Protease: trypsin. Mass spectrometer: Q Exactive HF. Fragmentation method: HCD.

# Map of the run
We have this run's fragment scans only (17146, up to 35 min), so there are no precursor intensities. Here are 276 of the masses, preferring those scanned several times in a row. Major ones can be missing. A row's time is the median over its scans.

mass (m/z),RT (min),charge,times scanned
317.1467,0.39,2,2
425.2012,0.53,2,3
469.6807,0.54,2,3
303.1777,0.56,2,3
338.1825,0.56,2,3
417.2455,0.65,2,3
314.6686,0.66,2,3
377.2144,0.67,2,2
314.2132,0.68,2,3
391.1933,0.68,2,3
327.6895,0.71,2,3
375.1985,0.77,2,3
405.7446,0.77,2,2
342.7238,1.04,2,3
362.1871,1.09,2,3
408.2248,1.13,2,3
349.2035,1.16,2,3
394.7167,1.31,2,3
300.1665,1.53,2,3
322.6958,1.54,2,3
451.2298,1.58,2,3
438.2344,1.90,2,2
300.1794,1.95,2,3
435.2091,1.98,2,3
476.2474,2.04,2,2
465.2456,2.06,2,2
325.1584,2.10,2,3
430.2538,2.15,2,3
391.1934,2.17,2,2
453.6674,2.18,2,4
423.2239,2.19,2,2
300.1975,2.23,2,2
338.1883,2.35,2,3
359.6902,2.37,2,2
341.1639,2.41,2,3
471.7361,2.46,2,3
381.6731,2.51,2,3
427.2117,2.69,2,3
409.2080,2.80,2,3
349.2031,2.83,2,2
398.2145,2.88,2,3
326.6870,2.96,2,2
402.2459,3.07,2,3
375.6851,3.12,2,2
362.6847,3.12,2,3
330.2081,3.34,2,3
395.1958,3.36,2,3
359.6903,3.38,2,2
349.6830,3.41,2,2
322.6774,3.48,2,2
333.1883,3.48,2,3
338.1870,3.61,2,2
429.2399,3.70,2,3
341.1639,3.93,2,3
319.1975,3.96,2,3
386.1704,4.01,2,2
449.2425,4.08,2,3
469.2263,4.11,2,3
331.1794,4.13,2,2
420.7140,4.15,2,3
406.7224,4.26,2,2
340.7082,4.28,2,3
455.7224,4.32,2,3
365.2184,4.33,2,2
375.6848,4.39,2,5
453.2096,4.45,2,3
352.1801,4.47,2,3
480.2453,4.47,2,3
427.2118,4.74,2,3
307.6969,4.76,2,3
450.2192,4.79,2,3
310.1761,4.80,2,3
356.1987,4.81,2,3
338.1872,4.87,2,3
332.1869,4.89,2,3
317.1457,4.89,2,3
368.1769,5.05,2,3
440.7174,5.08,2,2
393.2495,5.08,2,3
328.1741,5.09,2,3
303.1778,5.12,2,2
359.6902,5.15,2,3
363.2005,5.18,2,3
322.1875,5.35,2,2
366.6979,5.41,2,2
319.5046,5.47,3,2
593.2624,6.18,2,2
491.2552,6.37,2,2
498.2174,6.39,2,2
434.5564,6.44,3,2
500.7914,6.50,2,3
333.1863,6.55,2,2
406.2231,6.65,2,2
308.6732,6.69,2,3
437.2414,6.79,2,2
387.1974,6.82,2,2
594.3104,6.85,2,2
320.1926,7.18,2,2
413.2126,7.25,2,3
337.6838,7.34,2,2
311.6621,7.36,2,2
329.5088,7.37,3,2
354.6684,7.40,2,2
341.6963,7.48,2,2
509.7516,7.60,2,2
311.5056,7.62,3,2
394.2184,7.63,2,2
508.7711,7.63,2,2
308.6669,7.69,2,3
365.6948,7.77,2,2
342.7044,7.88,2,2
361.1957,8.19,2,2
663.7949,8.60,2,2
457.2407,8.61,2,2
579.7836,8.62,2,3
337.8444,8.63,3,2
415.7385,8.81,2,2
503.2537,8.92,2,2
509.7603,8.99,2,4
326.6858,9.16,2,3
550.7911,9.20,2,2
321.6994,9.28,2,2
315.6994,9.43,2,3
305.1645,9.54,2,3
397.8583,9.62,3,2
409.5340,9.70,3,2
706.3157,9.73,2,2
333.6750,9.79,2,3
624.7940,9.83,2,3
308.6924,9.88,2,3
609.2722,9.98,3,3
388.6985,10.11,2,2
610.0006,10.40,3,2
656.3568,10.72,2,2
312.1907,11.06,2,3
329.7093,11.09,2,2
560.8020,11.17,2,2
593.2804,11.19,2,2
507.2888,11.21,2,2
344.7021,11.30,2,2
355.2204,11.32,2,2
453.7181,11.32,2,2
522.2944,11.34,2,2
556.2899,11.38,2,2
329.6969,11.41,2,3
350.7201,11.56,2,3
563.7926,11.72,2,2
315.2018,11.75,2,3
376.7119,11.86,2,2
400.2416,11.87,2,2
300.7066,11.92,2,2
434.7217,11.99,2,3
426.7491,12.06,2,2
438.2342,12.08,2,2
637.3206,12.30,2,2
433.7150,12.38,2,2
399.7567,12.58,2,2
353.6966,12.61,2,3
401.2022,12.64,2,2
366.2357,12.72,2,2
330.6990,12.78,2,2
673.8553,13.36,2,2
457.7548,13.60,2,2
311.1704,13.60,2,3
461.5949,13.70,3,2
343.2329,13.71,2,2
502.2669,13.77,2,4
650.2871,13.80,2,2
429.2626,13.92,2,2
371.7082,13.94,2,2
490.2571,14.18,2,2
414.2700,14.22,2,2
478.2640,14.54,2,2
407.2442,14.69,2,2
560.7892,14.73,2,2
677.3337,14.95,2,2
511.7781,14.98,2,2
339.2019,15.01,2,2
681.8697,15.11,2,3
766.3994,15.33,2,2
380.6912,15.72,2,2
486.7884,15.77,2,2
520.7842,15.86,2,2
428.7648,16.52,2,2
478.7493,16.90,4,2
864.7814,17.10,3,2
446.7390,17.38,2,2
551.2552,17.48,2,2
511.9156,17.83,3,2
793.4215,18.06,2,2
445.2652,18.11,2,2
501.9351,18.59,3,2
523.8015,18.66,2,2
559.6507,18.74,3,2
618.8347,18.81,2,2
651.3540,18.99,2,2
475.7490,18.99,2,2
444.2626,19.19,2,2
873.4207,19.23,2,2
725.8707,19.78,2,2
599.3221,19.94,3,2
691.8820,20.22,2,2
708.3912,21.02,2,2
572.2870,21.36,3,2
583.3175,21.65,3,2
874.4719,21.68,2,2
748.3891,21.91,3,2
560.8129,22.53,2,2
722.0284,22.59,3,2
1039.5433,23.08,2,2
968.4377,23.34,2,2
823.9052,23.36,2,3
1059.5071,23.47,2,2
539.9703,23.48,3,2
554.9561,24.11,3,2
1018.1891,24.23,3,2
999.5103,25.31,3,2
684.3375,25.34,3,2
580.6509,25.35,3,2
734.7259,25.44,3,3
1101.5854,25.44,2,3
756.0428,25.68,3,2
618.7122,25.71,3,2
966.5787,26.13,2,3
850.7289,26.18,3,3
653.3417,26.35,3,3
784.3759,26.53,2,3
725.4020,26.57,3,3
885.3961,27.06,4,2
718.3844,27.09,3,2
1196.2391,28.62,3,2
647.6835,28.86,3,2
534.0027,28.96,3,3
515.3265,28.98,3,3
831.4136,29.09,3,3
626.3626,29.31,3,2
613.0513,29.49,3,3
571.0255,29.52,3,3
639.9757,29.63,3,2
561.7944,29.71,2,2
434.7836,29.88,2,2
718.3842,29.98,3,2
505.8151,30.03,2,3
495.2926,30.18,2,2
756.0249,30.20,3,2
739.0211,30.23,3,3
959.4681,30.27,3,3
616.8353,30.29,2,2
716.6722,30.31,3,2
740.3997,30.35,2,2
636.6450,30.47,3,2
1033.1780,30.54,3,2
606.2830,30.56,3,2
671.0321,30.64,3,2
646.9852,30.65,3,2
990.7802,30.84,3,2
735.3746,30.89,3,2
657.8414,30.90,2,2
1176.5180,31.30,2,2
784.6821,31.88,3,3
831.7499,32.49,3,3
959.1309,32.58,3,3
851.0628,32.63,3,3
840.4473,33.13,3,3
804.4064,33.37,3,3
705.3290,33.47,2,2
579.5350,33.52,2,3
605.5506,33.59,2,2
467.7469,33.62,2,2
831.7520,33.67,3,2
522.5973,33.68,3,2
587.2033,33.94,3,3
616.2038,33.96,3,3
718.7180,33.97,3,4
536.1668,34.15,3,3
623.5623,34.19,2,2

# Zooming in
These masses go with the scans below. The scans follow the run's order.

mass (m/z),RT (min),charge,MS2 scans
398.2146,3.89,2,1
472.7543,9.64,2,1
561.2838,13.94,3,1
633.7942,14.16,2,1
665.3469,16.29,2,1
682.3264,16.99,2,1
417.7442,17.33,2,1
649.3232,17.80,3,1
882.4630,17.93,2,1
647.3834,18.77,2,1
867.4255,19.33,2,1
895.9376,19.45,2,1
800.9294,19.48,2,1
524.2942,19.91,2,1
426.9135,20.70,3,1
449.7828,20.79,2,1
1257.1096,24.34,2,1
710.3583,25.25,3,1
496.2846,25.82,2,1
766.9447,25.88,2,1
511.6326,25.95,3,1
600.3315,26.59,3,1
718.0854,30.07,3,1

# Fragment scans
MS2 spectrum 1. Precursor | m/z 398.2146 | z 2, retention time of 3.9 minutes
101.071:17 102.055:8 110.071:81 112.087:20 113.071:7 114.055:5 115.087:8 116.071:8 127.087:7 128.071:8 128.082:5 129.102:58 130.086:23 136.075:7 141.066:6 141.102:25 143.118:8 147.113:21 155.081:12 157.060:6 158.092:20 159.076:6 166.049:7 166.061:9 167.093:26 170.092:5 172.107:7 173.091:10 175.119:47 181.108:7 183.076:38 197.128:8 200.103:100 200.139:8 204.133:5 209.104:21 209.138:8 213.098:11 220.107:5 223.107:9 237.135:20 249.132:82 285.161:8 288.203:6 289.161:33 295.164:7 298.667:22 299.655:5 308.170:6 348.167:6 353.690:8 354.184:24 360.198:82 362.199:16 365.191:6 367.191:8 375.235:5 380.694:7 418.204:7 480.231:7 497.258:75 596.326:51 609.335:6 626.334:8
Rank 1: AQVHAGGR [99%]
Fragment annotation:
imm(Q): 101.07
imm(H): 110.07
imm(R-NH3): 112.09
y1-NH3: 158.09
a2: 172.11
y1: 175.12
internal HA-CO: 181.11
b2-NH3: 183.08
b2: 200.10
internal HA: 209.10
internal VH-CO: 209.14
internal VH: 237.14
y5^2+: 249.13
y3: 289.16
y6^2+: 298.67
internal VHA: 308.17
y7-NH3^2+: 354.18
y4: 360.20
internal QVH: 365.19
y5-NH3: 480.23
y5: 497.26
y6: 596.33

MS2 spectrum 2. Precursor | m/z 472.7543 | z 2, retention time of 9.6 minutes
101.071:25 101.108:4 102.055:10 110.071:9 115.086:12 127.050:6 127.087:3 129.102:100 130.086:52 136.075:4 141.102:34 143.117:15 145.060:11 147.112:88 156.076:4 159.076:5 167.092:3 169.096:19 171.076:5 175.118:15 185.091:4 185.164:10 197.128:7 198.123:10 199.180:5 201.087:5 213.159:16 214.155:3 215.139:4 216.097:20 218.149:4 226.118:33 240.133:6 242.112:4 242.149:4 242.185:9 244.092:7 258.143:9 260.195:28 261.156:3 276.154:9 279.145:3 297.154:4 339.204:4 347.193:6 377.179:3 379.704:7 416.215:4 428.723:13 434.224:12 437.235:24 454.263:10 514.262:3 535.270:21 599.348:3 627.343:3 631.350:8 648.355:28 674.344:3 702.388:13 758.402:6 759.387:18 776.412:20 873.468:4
Rank 1: APQLTSAEK [99%]
Fragment annotation:
imm(Q): 101.07
imm(K): 101.11
imm(E): 102.06
y1-H2O: 129.10
y1-NH3: 130.09
a2: 141.10
y1: 147.11
internal SA: 159.08
b2: 169.10
internal LT-H2O: 197.13
internal PQ-CO: 198.12
internal AE: 201.09
internal QL-CO: 214.16
internal LT: 215.14
internal PQ: 226.12
internal QL: 242.15
y2-H2O: 258.14
y2: 276.15
b3-H2O: 279.15
b3: 297.15
internal PQL: 339.20
y3: 347.19
y7-H2O^2+: 379.70
y4-H2O: 416.22
y8-NH3^2+: 428.72
y4: 434.22
y8^2+: 437.24
y5: 535.27
y6: 648.36
y7-H2O: 758.40
y7-NH3: 759.39
y7: 776.41
y8: 873.47

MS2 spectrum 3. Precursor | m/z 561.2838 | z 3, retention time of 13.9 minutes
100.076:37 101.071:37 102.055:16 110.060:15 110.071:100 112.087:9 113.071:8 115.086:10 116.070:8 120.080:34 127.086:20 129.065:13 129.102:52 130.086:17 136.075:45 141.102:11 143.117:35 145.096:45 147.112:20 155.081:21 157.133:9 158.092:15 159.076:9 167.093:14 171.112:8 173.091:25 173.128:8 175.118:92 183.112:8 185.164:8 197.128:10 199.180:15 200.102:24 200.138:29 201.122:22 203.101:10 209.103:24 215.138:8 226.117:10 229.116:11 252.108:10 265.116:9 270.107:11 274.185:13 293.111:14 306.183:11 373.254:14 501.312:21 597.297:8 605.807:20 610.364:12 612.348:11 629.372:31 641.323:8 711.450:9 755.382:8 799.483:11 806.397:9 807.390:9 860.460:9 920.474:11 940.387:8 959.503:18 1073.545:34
Rank 1: ATDIAHNC(+57.02)GLQQVVR [99%]
Fragment annotation:
imm(Q): 101.07
imm(H): 110.07
imm(R-NH3): 112.09
internal GL-CO: 143.12
a2: 145.10
b2-H2O: 155.08
y1-NH3: 158.09
internal GL: 171.11
b2: 173.09
y1: 175.12
internal DI-CO: 201.12
internal AH: 209.10
internal DI: 229.12
internal HN: 252.11
b3-H2O: 270.11
y2: 274.19
y3: 373.25
y4: 501.31
y10-NH3^2+: 597.30
y10^2+: 605.81
y5-NH3: 612.35
y5: 629.37
y11^2+: 641.32
y13^2+: 755.38
y7: 799.48
b9: 940.39
y8: 959.50
y9: 1073.55

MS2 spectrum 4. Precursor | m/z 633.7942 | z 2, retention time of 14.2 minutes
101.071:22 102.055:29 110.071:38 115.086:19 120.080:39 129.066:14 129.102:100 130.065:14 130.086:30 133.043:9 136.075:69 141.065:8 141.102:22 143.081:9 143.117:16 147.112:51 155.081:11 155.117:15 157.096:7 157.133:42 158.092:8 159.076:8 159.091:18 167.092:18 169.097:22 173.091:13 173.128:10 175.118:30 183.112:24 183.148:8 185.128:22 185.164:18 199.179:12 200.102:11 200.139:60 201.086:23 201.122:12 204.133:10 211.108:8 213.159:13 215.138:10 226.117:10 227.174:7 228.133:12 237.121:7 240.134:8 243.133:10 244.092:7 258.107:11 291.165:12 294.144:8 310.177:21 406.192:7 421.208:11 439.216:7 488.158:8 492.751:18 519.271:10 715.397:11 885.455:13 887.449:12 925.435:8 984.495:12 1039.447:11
Rank 1: NLDNEEIEYK [90%]
Fragment annotation:
imm(E): 102.06
y1-H2O: 129.10
y1-NH3: 130.09
imm(Y): 136.08
y1: 147.11
a2: 200.14
b2-NH3: 211.11
b2: 228.13
y2: 310.18
internal IEY: 406.19
y3-H2O: 421.21
y3: 439.22
internal DNEE: 488.16
y8: 1039.45

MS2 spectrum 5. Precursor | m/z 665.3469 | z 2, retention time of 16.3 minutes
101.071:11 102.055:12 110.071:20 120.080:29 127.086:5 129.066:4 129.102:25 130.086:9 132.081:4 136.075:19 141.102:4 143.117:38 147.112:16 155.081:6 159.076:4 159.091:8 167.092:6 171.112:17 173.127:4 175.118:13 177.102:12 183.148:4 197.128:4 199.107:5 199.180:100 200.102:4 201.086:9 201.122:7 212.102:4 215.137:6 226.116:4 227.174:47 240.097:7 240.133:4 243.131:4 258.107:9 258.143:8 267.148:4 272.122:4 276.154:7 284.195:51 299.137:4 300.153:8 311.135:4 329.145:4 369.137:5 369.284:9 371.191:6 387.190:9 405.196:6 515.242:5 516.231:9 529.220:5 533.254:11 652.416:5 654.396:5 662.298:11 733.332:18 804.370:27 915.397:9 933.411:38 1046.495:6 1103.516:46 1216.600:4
Rank 1: LLGIEAAEQEEK [99%]
Fragment annotation:
imm(Q): 101.07
imm(E): 102.06
y1-H2O: 129.10
y1-NH3: 130.09
internal LG-CO: 143.12
y1: 147.11
internal LG: 171.11
a2: 199.18
internal EA: 201.09
internal IE-CO: 215.14
b2: 227.17
internal EQ-H2O: 240.10
internal IE: 243.13
internal EQ: 258.11
y2-H2O: 258.14
internal EAA: 272.12
y2: 276.15
b3: 284.20
internal GIE: 300.15
internal AEQ-H2O: 311.14
internal AEQ: 329.15
internal GIEA: 371.19
y3: 405.20
y4-H2O: 515.24
y4-NH3: 516.23
y4: 533.25
y5: 662.30
y6: 733.33
y7: 804.37
y8-H2O: 915.40
y8: 933.41
y9: 1046.50
y10: 1103.52
y11: 1216.60

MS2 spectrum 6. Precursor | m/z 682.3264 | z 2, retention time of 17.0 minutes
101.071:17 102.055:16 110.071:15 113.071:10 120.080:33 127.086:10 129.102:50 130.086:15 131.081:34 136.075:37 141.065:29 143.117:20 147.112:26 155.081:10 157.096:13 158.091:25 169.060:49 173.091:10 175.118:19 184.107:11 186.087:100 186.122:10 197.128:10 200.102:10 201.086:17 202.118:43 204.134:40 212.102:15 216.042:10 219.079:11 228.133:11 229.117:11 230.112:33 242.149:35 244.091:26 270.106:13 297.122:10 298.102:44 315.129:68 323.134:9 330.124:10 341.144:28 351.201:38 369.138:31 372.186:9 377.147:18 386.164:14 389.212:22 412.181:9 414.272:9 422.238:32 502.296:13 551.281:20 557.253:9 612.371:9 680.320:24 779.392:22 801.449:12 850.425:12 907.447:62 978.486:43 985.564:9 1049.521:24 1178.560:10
Rank 1: ANEAAGAVEEAFGK [99%]
Fragment annotation:
imm(E): 102.06
imm(F): 120.08
y1-H2O: 129.10
y1-NH3: 130.09
y1: 147.11
a2: 158.09
b2-NH3: 169.06
internal EA-CO: 173.09
b2: 186.09
y2-H2O: 186.12
internal AAG: 200.10
internal EA: 201.09
y2: 204.13
internal GAV: 228.13
internal VE: 229.12
internal NE: 244.09
b3-H2O: 297.12
b3-NH3: 298.10
b3: 315.13
y3: 351.20
b4-NH3: 369.14
b4: 386.16
y4: 422.24
y5: 551.28
y6: 680.32
y7: 779.39
y8: 850.43
y9: 907.45
y10: 978.49
y11: 1049.52
y12: 1178.56

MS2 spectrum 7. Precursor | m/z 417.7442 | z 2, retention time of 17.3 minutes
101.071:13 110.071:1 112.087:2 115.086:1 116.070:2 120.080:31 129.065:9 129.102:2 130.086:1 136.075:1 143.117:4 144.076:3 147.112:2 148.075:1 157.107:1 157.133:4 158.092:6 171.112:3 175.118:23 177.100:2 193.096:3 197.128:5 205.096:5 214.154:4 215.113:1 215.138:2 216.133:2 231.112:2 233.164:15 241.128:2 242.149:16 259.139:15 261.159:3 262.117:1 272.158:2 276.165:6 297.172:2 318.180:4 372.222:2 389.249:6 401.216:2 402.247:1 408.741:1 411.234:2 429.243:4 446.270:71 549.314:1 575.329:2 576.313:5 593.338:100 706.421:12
Rank 1: GAIFGLTR [65%] / GALFGLTR [30%]
The sequence fits with Ile and with Leu.
Fragment annotation, taking the likeliest candidate:
a2: 101.07
imm(R-NH3): 112.09
imm(F): 120.08
b2: 129.07
internal GL-CO: 143.12
y1-H2O: 157.11
y1-NH3: 158.09
internal GL: 171.11
y1: 175.12
internal FG-CO: 177.10
internal LT-H2O: 197.13
internal FG: 205.10
a3: 214.15
internal LT: 215.14
internal IF-CO: 233.16
b3: 242.15
y2-NH3: 259.14
internal IF: 261.16
internal GLT: 272.16
y2: 276.17
y5^2+: 297.17
internal IFG: 318.18
y3-NH3: 372.22
y3: 389.25
precursor-H2O^2+: 408.74
y4-NH3: 429.24
y4: 446.27
y5-H2O: 575.33
y5-NH3: 576.31
y5: 593.34
y6: 706.42

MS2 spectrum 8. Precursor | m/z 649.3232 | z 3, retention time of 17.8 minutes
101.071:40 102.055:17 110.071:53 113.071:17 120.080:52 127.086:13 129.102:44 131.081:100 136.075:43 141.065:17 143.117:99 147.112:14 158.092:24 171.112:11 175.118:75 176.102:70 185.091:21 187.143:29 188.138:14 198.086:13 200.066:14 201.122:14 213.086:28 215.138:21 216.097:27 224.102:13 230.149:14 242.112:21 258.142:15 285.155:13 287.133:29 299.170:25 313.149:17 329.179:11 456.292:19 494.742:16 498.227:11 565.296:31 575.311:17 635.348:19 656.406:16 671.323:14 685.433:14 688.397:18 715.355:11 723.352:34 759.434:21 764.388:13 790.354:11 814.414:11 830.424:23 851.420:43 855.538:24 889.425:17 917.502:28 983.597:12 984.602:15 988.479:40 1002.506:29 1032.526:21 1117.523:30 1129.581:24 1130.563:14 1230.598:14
Rank 1: (+57.02)-TQTLSQLEHSEAFIER [55%] / something unlisted [45%]
Fragment annotation:
imm(Q): 101.07
imm(E): 102.06
imm(H): 110.07
imm(F): 120.08
a1: 131.08
y1-NH3: 158.09
y1: 175.12
b2: 287.13
internal LSQ: 329.18
y8^2+: 494.74
y5: 635.35
y11-NH3^2+: 671.32
y12^2+: 723.35
y6: 764.39
y14^2+: 830.42
y7: 851.42
y8: 988.48
y9: 1117.52
y10: 1230.60

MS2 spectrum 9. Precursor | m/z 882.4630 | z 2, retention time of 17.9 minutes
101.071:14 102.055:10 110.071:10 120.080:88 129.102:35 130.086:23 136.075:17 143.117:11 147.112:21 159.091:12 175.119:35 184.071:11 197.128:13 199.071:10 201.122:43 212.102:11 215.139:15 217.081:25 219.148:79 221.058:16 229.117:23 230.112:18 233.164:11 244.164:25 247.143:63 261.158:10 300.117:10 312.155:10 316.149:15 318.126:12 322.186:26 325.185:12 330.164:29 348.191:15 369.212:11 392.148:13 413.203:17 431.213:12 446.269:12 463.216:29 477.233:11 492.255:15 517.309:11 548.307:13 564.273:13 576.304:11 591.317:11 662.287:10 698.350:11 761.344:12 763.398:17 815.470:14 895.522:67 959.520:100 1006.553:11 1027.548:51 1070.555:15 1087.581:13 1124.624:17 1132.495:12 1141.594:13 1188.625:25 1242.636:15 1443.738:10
Rank 1: FVTDLTQPVTAVM(+15.99)TPK [99%]
Fragment annotation:
imm(Q): 101.07
imm(F): 120.08
y1-H2O: 129.10
y1-NH3: 130.09
y1: 147.11
internal PV: 197.13
internal TD-H2O: 199.07
internal VT: 201.12
internal TQ-H2O: 212.10
internal LT: 215.14
internal TD: 217.08
a2: 219.15
internal DL: 229.12
internal TQ: 230.11
y2: 244.16
b2: 247.14
internal TDL-H2O: 312.16
internal VTD: 316.15
internal QPV: 325.19
internal TDL: 330.16
b3: 348.19
internal PVTA: 369.21
internal TDLT: 431.21
b4: 463.22
a5: 548.31
b5: 576.30
y5: 591.32
y7: 763.40
y9-CH4SO: 895.52
y9: 959.52
y10-NH3: 1070.56
y10: 1087.58
y11-CH4SO: 1124.62
y11: 1188.63

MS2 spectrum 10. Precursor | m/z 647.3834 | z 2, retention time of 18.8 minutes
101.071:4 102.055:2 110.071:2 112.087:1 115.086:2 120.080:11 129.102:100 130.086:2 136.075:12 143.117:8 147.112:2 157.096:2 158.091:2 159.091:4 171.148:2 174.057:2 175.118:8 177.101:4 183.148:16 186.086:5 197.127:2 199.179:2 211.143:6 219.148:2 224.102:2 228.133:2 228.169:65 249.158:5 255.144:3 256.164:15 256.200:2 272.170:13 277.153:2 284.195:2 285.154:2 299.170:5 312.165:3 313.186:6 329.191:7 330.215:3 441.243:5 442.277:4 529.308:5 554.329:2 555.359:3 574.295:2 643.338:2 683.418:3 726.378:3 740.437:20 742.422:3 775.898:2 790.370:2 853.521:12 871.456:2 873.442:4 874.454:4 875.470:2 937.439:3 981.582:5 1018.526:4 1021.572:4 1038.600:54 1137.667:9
Rank 1: unassigned

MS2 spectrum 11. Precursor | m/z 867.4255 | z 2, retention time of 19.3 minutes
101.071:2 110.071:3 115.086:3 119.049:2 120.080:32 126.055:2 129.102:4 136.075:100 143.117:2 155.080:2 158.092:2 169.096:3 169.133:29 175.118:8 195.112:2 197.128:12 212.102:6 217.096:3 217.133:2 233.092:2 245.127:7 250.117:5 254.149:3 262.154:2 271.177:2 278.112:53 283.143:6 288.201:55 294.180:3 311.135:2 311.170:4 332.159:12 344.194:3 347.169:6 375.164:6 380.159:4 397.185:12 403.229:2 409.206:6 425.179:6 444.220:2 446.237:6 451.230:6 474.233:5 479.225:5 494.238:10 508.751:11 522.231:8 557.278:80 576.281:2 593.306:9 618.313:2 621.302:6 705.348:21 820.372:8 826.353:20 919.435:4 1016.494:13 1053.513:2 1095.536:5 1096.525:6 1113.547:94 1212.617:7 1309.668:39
Rank 1: GGYFPVPPVDSSQDIR [50%] / GGYFPVPPVDSSQDLR [50%]
The sequence fits with Ile and with Leu.
Fragment annotation, taking the likeliest candidate:
imm(Q): 101.07
imm(F): 120.08
imm(Y): 136.08
y1-NH3: 158.09
internal PV-CO: 169.13
y1: 175.12
internal PP: 195.11
internal PV: 197.13
internal FP-CO: 217.13
internal FP: 245.13
a3: 250.12
y2-NH3: 271.18
b3: 278.11
internal YF-CO: 283.14
y2: 288.20
internal PVP: 294.18
internal YF: 311.14
internal FPV: 344.19
a4: 397.19
y3: 403.23
internal PPVD: 409.21
b4: 425.18
a5: 494.24
y9^2+: 508.75
b5: 522.23
y10^2+: 557.28
a6: 593.31
y5: 618.31
b6: 621.30
y6: 705.35
y7: 820.37
y8: 919.44
y9: 1016.49
y10-H2O: 1095.54
y10-NH3: 1096.53
y10: 1113.55
y11: 1212.62
y12: 1309.67

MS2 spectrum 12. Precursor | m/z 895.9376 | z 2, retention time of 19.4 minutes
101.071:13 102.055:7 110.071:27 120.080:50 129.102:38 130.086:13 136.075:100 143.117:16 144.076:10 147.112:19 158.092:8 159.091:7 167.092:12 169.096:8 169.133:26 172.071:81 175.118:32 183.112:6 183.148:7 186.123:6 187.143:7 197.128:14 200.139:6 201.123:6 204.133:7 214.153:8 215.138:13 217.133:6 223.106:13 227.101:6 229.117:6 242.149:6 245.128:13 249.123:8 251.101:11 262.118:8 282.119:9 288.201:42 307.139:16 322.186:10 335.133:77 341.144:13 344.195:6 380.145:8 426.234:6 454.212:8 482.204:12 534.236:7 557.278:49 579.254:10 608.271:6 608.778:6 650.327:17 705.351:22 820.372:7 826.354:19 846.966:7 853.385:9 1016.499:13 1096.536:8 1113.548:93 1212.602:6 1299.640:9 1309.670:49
Rank 1: (+57.02)-GGYFPVPPVDSSQDIR [35%] / (+57.02)-GGYFPVPPVDSSQDLR [35%] / something unlisted [30%]
The sequence fits with Ile and with Leu.
Fragment annotation, taking the likeliest candidate:
imm(Q): 101.07
imm(F): 120.08
imm(Y): 136.08
a2: 144.08
y1-NH3: 158.09
internal PV-CO: 169.13
b2: 172.07
y1: 175.12
internal PV: 197.13
internal DI-CO: 201.12
internal FP-CO: 217.13
internal DI: 229.12
internal FP: 245.13
y2: 288.20
a3: 307.14
b3: 335.13
internal FPV: 344.20
b4: 482.20
y10^2+: 557.28
b5: 579.25
y6: 705.35
y7: 820.37
y9: 1016.50
y10: 1113.55
y12: 1309.67

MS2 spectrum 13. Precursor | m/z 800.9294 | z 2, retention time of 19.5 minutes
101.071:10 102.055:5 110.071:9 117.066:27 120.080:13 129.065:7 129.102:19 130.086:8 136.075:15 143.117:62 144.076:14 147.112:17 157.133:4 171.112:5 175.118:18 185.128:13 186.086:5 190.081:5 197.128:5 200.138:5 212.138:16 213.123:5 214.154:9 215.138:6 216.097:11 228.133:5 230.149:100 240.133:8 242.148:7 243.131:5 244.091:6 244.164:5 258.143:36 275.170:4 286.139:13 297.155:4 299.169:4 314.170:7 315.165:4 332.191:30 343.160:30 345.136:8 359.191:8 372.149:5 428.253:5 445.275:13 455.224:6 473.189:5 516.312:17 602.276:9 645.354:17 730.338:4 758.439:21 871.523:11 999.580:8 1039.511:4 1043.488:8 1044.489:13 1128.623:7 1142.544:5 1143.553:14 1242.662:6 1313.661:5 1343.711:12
Rank 1: (+57.02)-SLTNEQIIEAIGQK [65%] / something unlisted [35%]
Fragment annotation:
imm(Q): 101.07
imm(E): 102.06
a1: 117.07
y1-H2O: 129.10
y1-NH3: 130.09
internal IG-CO: 143.12
y1: 147.11
internal AI-CO: 157.13
internal IG: 171.11
internal AI: 185.13
internal GQ: 186.09
internal LT-H2O: 197.13
internal QI-CO: 214.15
internal LT: 215.14
internal TN: 216.10
a2: 230.15
b2-H2O: 240.13
internal QI: 242.15
internal IE: 243.13
internal NE: 244.09
b2: 258.14
y2: 275.17
internal IGQ: 299.17
internal IEA: 314.17
y3-NH3: 315.17
y3: 332.19
b3: 359.19
internal NEQ: 372.15
y4-NH3: 428.25
y4: 445.28
b4-H2O: 455.22
y5: 516.31
b5: 602.28
y6: 645.35
b6: 730.34
y7: 758.44
y8: 871.52
y9: 999.58
y10: 1128.62
y11: 1242.66
y12: 1343.71

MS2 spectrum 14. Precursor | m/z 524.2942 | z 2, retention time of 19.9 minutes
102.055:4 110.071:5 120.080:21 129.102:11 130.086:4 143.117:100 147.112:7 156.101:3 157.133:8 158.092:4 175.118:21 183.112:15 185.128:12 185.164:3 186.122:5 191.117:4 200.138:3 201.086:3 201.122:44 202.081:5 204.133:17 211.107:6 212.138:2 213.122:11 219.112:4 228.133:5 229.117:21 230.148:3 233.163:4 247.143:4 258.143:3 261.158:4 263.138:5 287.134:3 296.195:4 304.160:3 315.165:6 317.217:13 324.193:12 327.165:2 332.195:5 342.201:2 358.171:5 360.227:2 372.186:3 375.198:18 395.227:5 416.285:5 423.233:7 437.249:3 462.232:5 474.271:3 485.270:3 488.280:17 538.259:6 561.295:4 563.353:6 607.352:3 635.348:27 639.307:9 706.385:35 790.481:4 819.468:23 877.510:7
Rank 1: EVIAFLAER [99%]
Fragment annotation:
a1: 102.06
imm(F): 120.08
internal IA-CO: 157.13
y1-NH3: 158.09
y1: 175.12
internal IA: 185.13
internal AF-CO: 191.12
internal AE: 201.09
a2: 201.12
b2-H2O: 211.11
internal AF: 219.11
b2: 229.12
internal FL-CO: 233.16
internal FL: 261.16
y2-NH3: 287.13
y2: 304.16
b3-H2O: 324.19
internal IAF: 332.20
b3: 342.20
y3-NH3: 358.17
y3: 375.20
b4-H2O: 395.23
y4: 488.28
y5: 635.35
y6: 706.39
y7: 819.47
Likely also present: VSHLLGINVTDFTR, charge 3, m/z 524.62; its peaks: y3 423.23, b4 437.25, y4 538.26, b6 607.35, y5 639.31

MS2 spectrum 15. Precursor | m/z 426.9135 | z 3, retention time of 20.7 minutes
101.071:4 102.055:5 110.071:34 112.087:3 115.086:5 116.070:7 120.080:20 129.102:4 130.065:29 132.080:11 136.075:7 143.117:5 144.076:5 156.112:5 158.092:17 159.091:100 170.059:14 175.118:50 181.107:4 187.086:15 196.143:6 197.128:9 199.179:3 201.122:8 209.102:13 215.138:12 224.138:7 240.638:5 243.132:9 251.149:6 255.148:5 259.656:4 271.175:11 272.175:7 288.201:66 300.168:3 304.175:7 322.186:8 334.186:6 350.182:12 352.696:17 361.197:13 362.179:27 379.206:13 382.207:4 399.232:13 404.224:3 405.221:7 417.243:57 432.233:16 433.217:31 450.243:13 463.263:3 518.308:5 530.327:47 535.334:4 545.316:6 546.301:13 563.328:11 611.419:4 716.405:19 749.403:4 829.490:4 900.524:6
Rank 1: QLHALWLELR [99%]
Fragment annotation:
a1: 101.07
imm(E): 102.06
imm(H): 110.07
imm(R-NH3): 112.09
y1-NH3: 158.09
imm(W): 159.09
y1: 175.12
internal HA-CO: 181.11
internal HA: 209.10
internal LE-CO: 215.14
b2-H2O: 224.14
internal LE: 243.13
internal LH: 251.15
y2-NH3: 271.18
internal LW-CO: 272.18
y2: 288.20
internal LW: 300.17
internal LHA: 322.19
b3-H2O: 361.20
b3-NH3: 362.18
b3: 379.21
y3-H2O: 399.23
y3: 417.24
b4-H2O: 432.23
b4-NH3: 433.22
b4: 450.24
y4: 530.33
a5: 535.33
b5-H2O: 545.32
b5-NH3: 546.30
b5: 563.33
y5: 716.41
b6: 749.40
y6: 829.49
y7: 900.52

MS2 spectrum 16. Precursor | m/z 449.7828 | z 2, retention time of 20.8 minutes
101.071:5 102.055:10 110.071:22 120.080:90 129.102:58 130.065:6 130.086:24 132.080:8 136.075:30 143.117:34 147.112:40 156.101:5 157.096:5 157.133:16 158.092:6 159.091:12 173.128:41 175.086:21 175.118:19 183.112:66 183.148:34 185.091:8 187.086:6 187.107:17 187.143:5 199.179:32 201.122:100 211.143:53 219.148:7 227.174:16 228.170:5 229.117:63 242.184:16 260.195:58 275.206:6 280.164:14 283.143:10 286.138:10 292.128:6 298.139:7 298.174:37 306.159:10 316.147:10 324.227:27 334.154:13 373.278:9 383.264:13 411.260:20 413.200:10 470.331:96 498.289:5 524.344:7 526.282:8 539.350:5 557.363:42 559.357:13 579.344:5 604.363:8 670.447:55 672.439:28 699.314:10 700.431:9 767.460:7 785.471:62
Rank 1: LDLSPLLK [99%]
Fragment annotation:
y1-H2O: 129.10
y1-NH3: 130.09
y1: 147.11
a2: 201.12
b2: 229.12
y2-H2O: 242.18
y2: 260.20
internal LSP-H2O: 280.16
internal DLS-H2O: 298.14
internal LSP: 298.17
internal DLS: 316.15
internal PLL: 324.23
y3: 373.28
internal LSPL: 411.26
internal DLSP: 413.20
y4: 470.33
a5: 498.29
b5: 526.28
y5-H2O: 539.35
y5: 557.36
y6: 670.45
y7-H2O: 767.46
y7: 785.47

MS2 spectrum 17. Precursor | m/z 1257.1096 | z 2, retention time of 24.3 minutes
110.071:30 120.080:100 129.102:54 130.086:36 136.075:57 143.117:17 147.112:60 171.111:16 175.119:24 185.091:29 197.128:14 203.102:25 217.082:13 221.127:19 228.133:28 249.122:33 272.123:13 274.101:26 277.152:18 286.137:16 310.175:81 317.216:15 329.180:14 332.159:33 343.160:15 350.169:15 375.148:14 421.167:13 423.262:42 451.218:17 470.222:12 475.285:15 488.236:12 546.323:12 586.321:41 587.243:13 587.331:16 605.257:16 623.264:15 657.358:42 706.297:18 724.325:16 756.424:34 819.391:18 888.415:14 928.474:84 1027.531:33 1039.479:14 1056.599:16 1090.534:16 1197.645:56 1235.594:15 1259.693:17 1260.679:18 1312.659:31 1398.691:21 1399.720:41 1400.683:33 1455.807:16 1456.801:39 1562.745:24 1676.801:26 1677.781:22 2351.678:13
Rank 1: TTFTGDTLNYSN(+0.98)GLVGDVAYLYK [99%]
Fragment annotation:
imm(F): 120.08
y1-H2O: 129.10
y1-NH3: 130.09
imm(Y): 136.08
internal GL-CO: 143.12
y1: 147.11
internal GL: 171.11
b2-H2O: 185.09
b2: 203.10
internal DT: 217.08
internal TF-CO: 221.13
internal LN: 228.13
internal TF: 249.12
internal VGD: 272.12
internal TGD: 274.10
internal YL: 277.15
internal N(+0.98)GL: 286.14
y2: 310.18
internal TLN: 329.18
b3-H2O: 332.16
internal GDVA: 343.16
b3: 350.17
internal TGDT: 375.15
internal FTGD: 421.17
y3: 423.26
b4: 451.22
y4: 586.32
b6-H2O: 605.26
b6: 623.26
y5: 657.36
b7-H2O: 706.30
y6: 756.42
b8-H2O: 819.39
y8: 928.47
y9: 1027.53
y11: 1197.65
y12: 1312.66
y15: 1676.80

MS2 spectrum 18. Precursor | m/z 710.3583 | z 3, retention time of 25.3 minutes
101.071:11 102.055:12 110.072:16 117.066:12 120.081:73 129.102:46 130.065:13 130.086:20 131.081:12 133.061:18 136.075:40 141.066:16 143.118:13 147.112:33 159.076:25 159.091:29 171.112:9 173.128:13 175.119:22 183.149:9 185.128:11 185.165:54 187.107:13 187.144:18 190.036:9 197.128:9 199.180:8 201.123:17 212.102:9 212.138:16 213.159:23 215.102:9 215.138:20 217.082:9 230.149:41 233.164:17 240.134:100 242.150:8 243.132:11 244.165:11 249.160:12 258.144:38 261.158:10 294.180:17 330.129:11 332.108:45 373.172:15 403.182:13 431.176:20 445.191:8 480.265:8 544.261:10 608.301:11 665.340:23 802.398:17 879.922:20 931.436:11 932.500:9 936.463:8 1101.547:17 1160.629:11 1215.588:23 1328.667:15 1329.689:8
Rank 1: GTVITDDVLNGLEHGQWFK [99%]
Fragment annotation:
imm(Q): 101.07
imm(E): 102.06
imm(H): 110.07
imm(F): 120.08
y1-H2O: 129.10
y1-NH3: 130.09
a2: 131.08
b2-H2O: 141.07
internal GL-CO: 143.12
y1: 147.11
b2: 159.08
imm(W): 159.09
internal GL: 171.11
internal TV-CO: 173.13
internal VI-CO: 185.17
internal DV-CO: 187.11
internal IT-CO: 187.14
internal IT-H2O: 197.13
internal TV: 201.12
internal VI: 213.16
internal DV: 215.10
internal IT: 215.14
internal TD: 217.08
a3: 230.15
b3-H2O: 240.13
internal LE: 243.13
b3: 258.14
y2: 294.18
internal DDV: 330.13
internal TDD: 332.11
internal TDDV: 431.18
internal ITDD: 445.19
y3: 480.27
y10^2+: 608.30
y5: 665.34
y6: 802.40
y15^2+: 879.92
y7: 931.44
y16^2+: 936.46
y9: 1101.55
y10: 1215.59
y11: 1328.67

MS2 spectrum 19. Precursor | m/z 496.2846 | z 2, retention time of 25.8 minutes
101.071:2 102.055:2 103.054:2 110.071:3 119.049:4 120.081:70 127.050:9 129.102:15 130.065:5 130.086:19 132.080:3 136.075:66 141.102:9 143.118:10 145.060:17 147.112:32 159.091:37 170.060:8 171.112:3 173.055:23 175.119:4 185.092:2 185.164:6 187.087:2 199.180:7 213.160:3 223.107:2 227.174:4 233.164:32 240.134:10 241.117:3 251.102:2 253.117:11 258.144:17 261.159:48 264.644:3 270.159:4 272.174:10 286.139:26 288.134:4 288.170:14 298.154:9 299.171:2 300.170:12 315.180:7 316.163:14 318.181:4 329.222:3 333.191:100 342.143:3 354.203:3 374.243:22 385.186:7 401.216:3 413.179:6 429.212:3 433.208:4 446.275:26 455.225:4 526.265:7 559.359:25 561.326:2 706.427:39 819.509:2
Rank 1: DGLFLIWK [99%]
Fragment annotation:
imm(F): 120.08
y1-H2O: 129.10
y1-NH3: 130.09
internal GL-CO: 143.12
a2: 145.06
y1: 147.11
imm(W): 159.09
internal GL: 171.11
b2: 173.06
internal LI-CO: 199.18
internal LI: 227.17
internal LF-CO: 233.16
a3: 258.14
internal LF: 261.16
internal IW-CO: 272.17
b3: 286.14
internal IW: 300.17
y2-H2O: 315.18
y2-NH3: 316.16
internal GLF: 318.18
y2: 333.19
internal LFL: 374.24
b4: 433.21
y3: 446.28
y4: 559.36
y5: 706.43
y6: 819.51

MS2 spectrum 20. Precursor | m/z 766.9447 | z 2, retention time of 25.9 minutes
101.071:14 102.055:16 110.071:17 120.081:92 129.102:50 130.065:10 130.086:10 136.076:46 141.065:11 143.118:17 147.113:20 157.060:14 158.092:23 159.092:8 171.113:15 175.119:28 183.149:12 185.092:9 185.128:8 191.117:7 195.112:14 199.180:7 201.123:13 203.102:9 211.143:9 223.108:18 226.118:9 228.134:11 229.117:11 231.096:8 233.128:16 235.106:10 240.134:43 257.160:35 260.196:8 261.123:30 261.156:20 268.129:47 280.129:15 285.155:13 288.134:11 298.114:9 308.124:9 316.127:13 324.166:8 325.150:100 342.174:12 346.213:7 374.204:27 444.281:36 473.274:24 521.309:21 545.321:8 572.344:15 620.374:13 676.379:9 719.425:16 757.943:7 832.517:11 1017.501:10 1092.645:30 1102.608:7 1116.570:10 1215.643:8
Rank 1: (+57.02)-QVGVPYIVVFLNK [55%] / something unlisted [45%]
Fragment annotation:
imm(Q): 101.07
imm(F): 120.08
y1-H2O: 129.10
y1-NH3: 130.09
imm(Y): 136.08
y1: 147.11
a1: 158.09
internal LN: 228.13
internal PY-CO: 233.13
a2: 257.16
internal PY: 261.12
y2: 261.16
b2-NH3: 268.13
b2: 285.16
b3-H2O: 324.17
b3-NH3: 325.15
b3: 342.17
internal VVF: 346.21
internal PYI: 374.20
internal VPYI: 473.27
y4: 521.31
internal PYIVV: 572.34
y5: 620.37
precursor-H2O^2+: 757.94
y9: 1092.65

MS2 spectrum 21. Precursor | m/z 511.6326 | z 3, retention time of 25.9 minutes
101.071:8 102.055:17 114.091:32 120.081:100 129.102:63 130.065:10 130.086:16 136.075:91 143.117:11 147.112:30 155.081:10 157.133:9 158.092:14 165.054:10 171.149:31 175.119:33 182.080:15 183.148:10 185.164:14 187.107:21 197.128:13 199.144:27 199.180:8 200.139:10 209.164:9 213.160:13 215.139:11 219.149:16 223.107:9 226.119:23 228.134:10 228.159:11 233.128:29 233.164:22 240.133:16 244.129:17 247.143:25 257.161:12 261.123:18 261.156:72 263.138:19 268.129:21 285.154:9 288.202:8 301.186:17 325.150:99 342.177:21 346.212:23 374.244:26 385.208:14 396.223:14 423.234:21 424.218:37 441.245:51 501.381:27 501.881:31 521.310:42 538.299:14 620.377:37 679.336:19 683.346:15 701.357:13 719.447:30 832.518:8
Rank 1: (+57.02)-QVGVPYIVVFLNK [65%] / something unlisted [35%]
Fragment annotation:
imm(Q): 101.07
imm(F): 120.08
y1-H2O: 129.10
y1-NH3: 130.09
imm(Y): 136.08
y1: 147.11
a1: 158.09
internal VV-CO: 171.15
internal IV-CO: 185.16
internal VP: 197.13
internal VV: 199.14
internal LN-CO: 200.14
internal IV: 213.16
internal VF-CO: 219.15
internal LN: 228.13
internal PY-CO: 233.13
y2-NH3: 244.13
internal VF: 247.14
a2: 257.16
internal PY: 261.12
y2: 261.16
b2-NH3: 268.13
b2: 285.15
b3-NH3: 325.15
b3: 342.18
internal VVF: 346.21
y3: 374.24
b4-H2O: 423.23
b4-NH3: 424.22
b4: 441.25
y4: 521.31
b5: 538.30
y5: 620.38
b6-H2O: 683.35
b6: 701.36
y6: 719.45
y7: 832.52

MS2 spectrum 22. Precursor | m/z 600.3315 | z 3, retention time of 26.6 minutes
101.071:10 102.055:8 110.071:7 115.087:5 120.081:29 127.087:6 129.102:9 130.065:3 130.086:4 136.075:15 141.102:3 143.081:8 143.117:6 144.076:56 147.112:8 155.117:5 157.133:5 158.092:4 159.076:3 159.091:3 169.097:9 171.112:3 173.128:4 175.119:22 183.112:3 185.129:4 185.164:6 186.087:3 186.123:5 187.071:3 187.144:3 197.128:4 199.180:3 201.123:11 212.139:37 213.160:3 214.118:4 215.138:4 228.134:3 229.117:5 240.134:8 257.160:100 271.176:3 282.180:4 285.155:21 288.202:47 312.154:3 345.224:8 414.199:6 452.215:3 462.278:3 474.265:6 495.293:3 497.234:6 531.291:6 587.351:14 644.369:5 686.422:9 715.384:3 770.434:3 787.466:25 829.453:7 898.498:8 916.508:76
Rank 1: none found

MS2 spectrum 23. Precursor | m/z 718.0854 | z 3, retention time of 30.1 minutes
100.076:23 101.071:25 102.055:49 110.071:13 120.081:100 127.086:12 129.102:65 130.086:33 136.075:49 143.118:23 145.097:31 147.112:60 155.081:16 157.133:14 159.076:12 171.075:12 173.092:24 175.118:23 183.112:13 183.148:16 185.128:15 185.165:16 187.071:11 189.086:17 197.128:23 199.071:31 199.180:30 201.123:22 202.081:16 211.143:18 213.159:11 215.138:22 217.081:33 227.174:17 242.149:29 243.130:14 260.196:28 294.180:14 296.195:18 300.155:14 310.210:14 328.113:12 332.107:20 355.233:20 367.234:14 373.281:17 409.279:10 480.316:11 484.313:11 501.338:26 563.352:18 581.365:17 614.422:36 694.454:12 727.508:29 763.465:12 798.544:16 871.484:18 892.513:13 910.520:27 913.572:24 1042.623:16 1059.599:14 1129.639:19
Rank 1: LPVVATLSELSEDALIQILK [99%]
Fragment annotation:
imm(Q): 101.07
imm(E): 102.06
y1-H2O: 129.10
y1-NH3: 130.09
y1: 147.11
a2: 183.15
b2: 211.14
y2: 260.20
internal PVV: 296.20
internal DAL: 300.16
b3: 310.21
internal SED: 332.11
internal LIQ: 355.23
internal PVVA: 367.23
y3: 373.28
b4: 409.28
b5: 480.32
y4-NH3: 484.31
y4: 501.34
b6-H2O: 563.35
b6: 581.37
y5: 614.42
b7: 694.45
y6: 727.51
b8-H2O: 763.47
y7: 798.54
b9-H2O: 892.51
b9: 910.52
y8: 913.57
y9: 1042.62
y10: 1129.64

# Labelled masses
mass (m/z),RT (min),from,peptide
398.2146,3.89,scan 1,AQVHAGGR
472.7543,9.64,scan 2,APQLTSAEK
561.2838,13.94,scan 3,ATDIAHNC(+57.02)GLQQVVR
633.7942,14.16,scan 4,NLDNEEIEYK
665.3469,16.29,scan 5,LLGIEAAEQEEK
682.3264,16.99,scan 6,ANEAAGAVEEAFGK
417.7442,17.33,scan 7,GAIFGLTR (I or L uncertain)
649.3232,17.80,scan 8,(+57.02)-TQTLSQLEHSEAFIER (uncertain)
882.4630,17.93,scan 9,FVTDLTQPVTAVM(+15.99)TPK
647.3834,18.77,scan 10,not assigned
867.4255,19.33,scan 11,GGYFPVPPVDSSQDIR (I or L uncertain)
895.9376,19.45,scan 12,(+57.02)-GGYFPVPPVDSSQDIR (only a guess)
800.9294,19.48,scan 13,(+57.02)-SLTNEQIIEAIGQK (uncertain)
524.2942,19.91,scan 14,EVIAFLAER
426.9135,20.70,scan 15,QLHALWLELR
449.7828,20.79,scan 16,LDLSPLLK
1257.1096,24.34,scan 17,TTFTGDTLNYSN(+0.98)GLVGDVAYLYK
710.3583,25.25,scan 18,GTVITDDVLNGLEHGQWFK
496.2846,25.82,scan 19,DGLFLIWK
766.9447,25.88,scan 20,(+57.02)-QVGVPYIVVFLNK (uncertain)
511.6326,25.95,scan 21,(+57.02)-QVGVPYIVVFLNK (uncertain)
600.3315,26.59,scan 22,not assigned
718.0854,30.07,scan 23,LPVVATLSELSEDALIQILK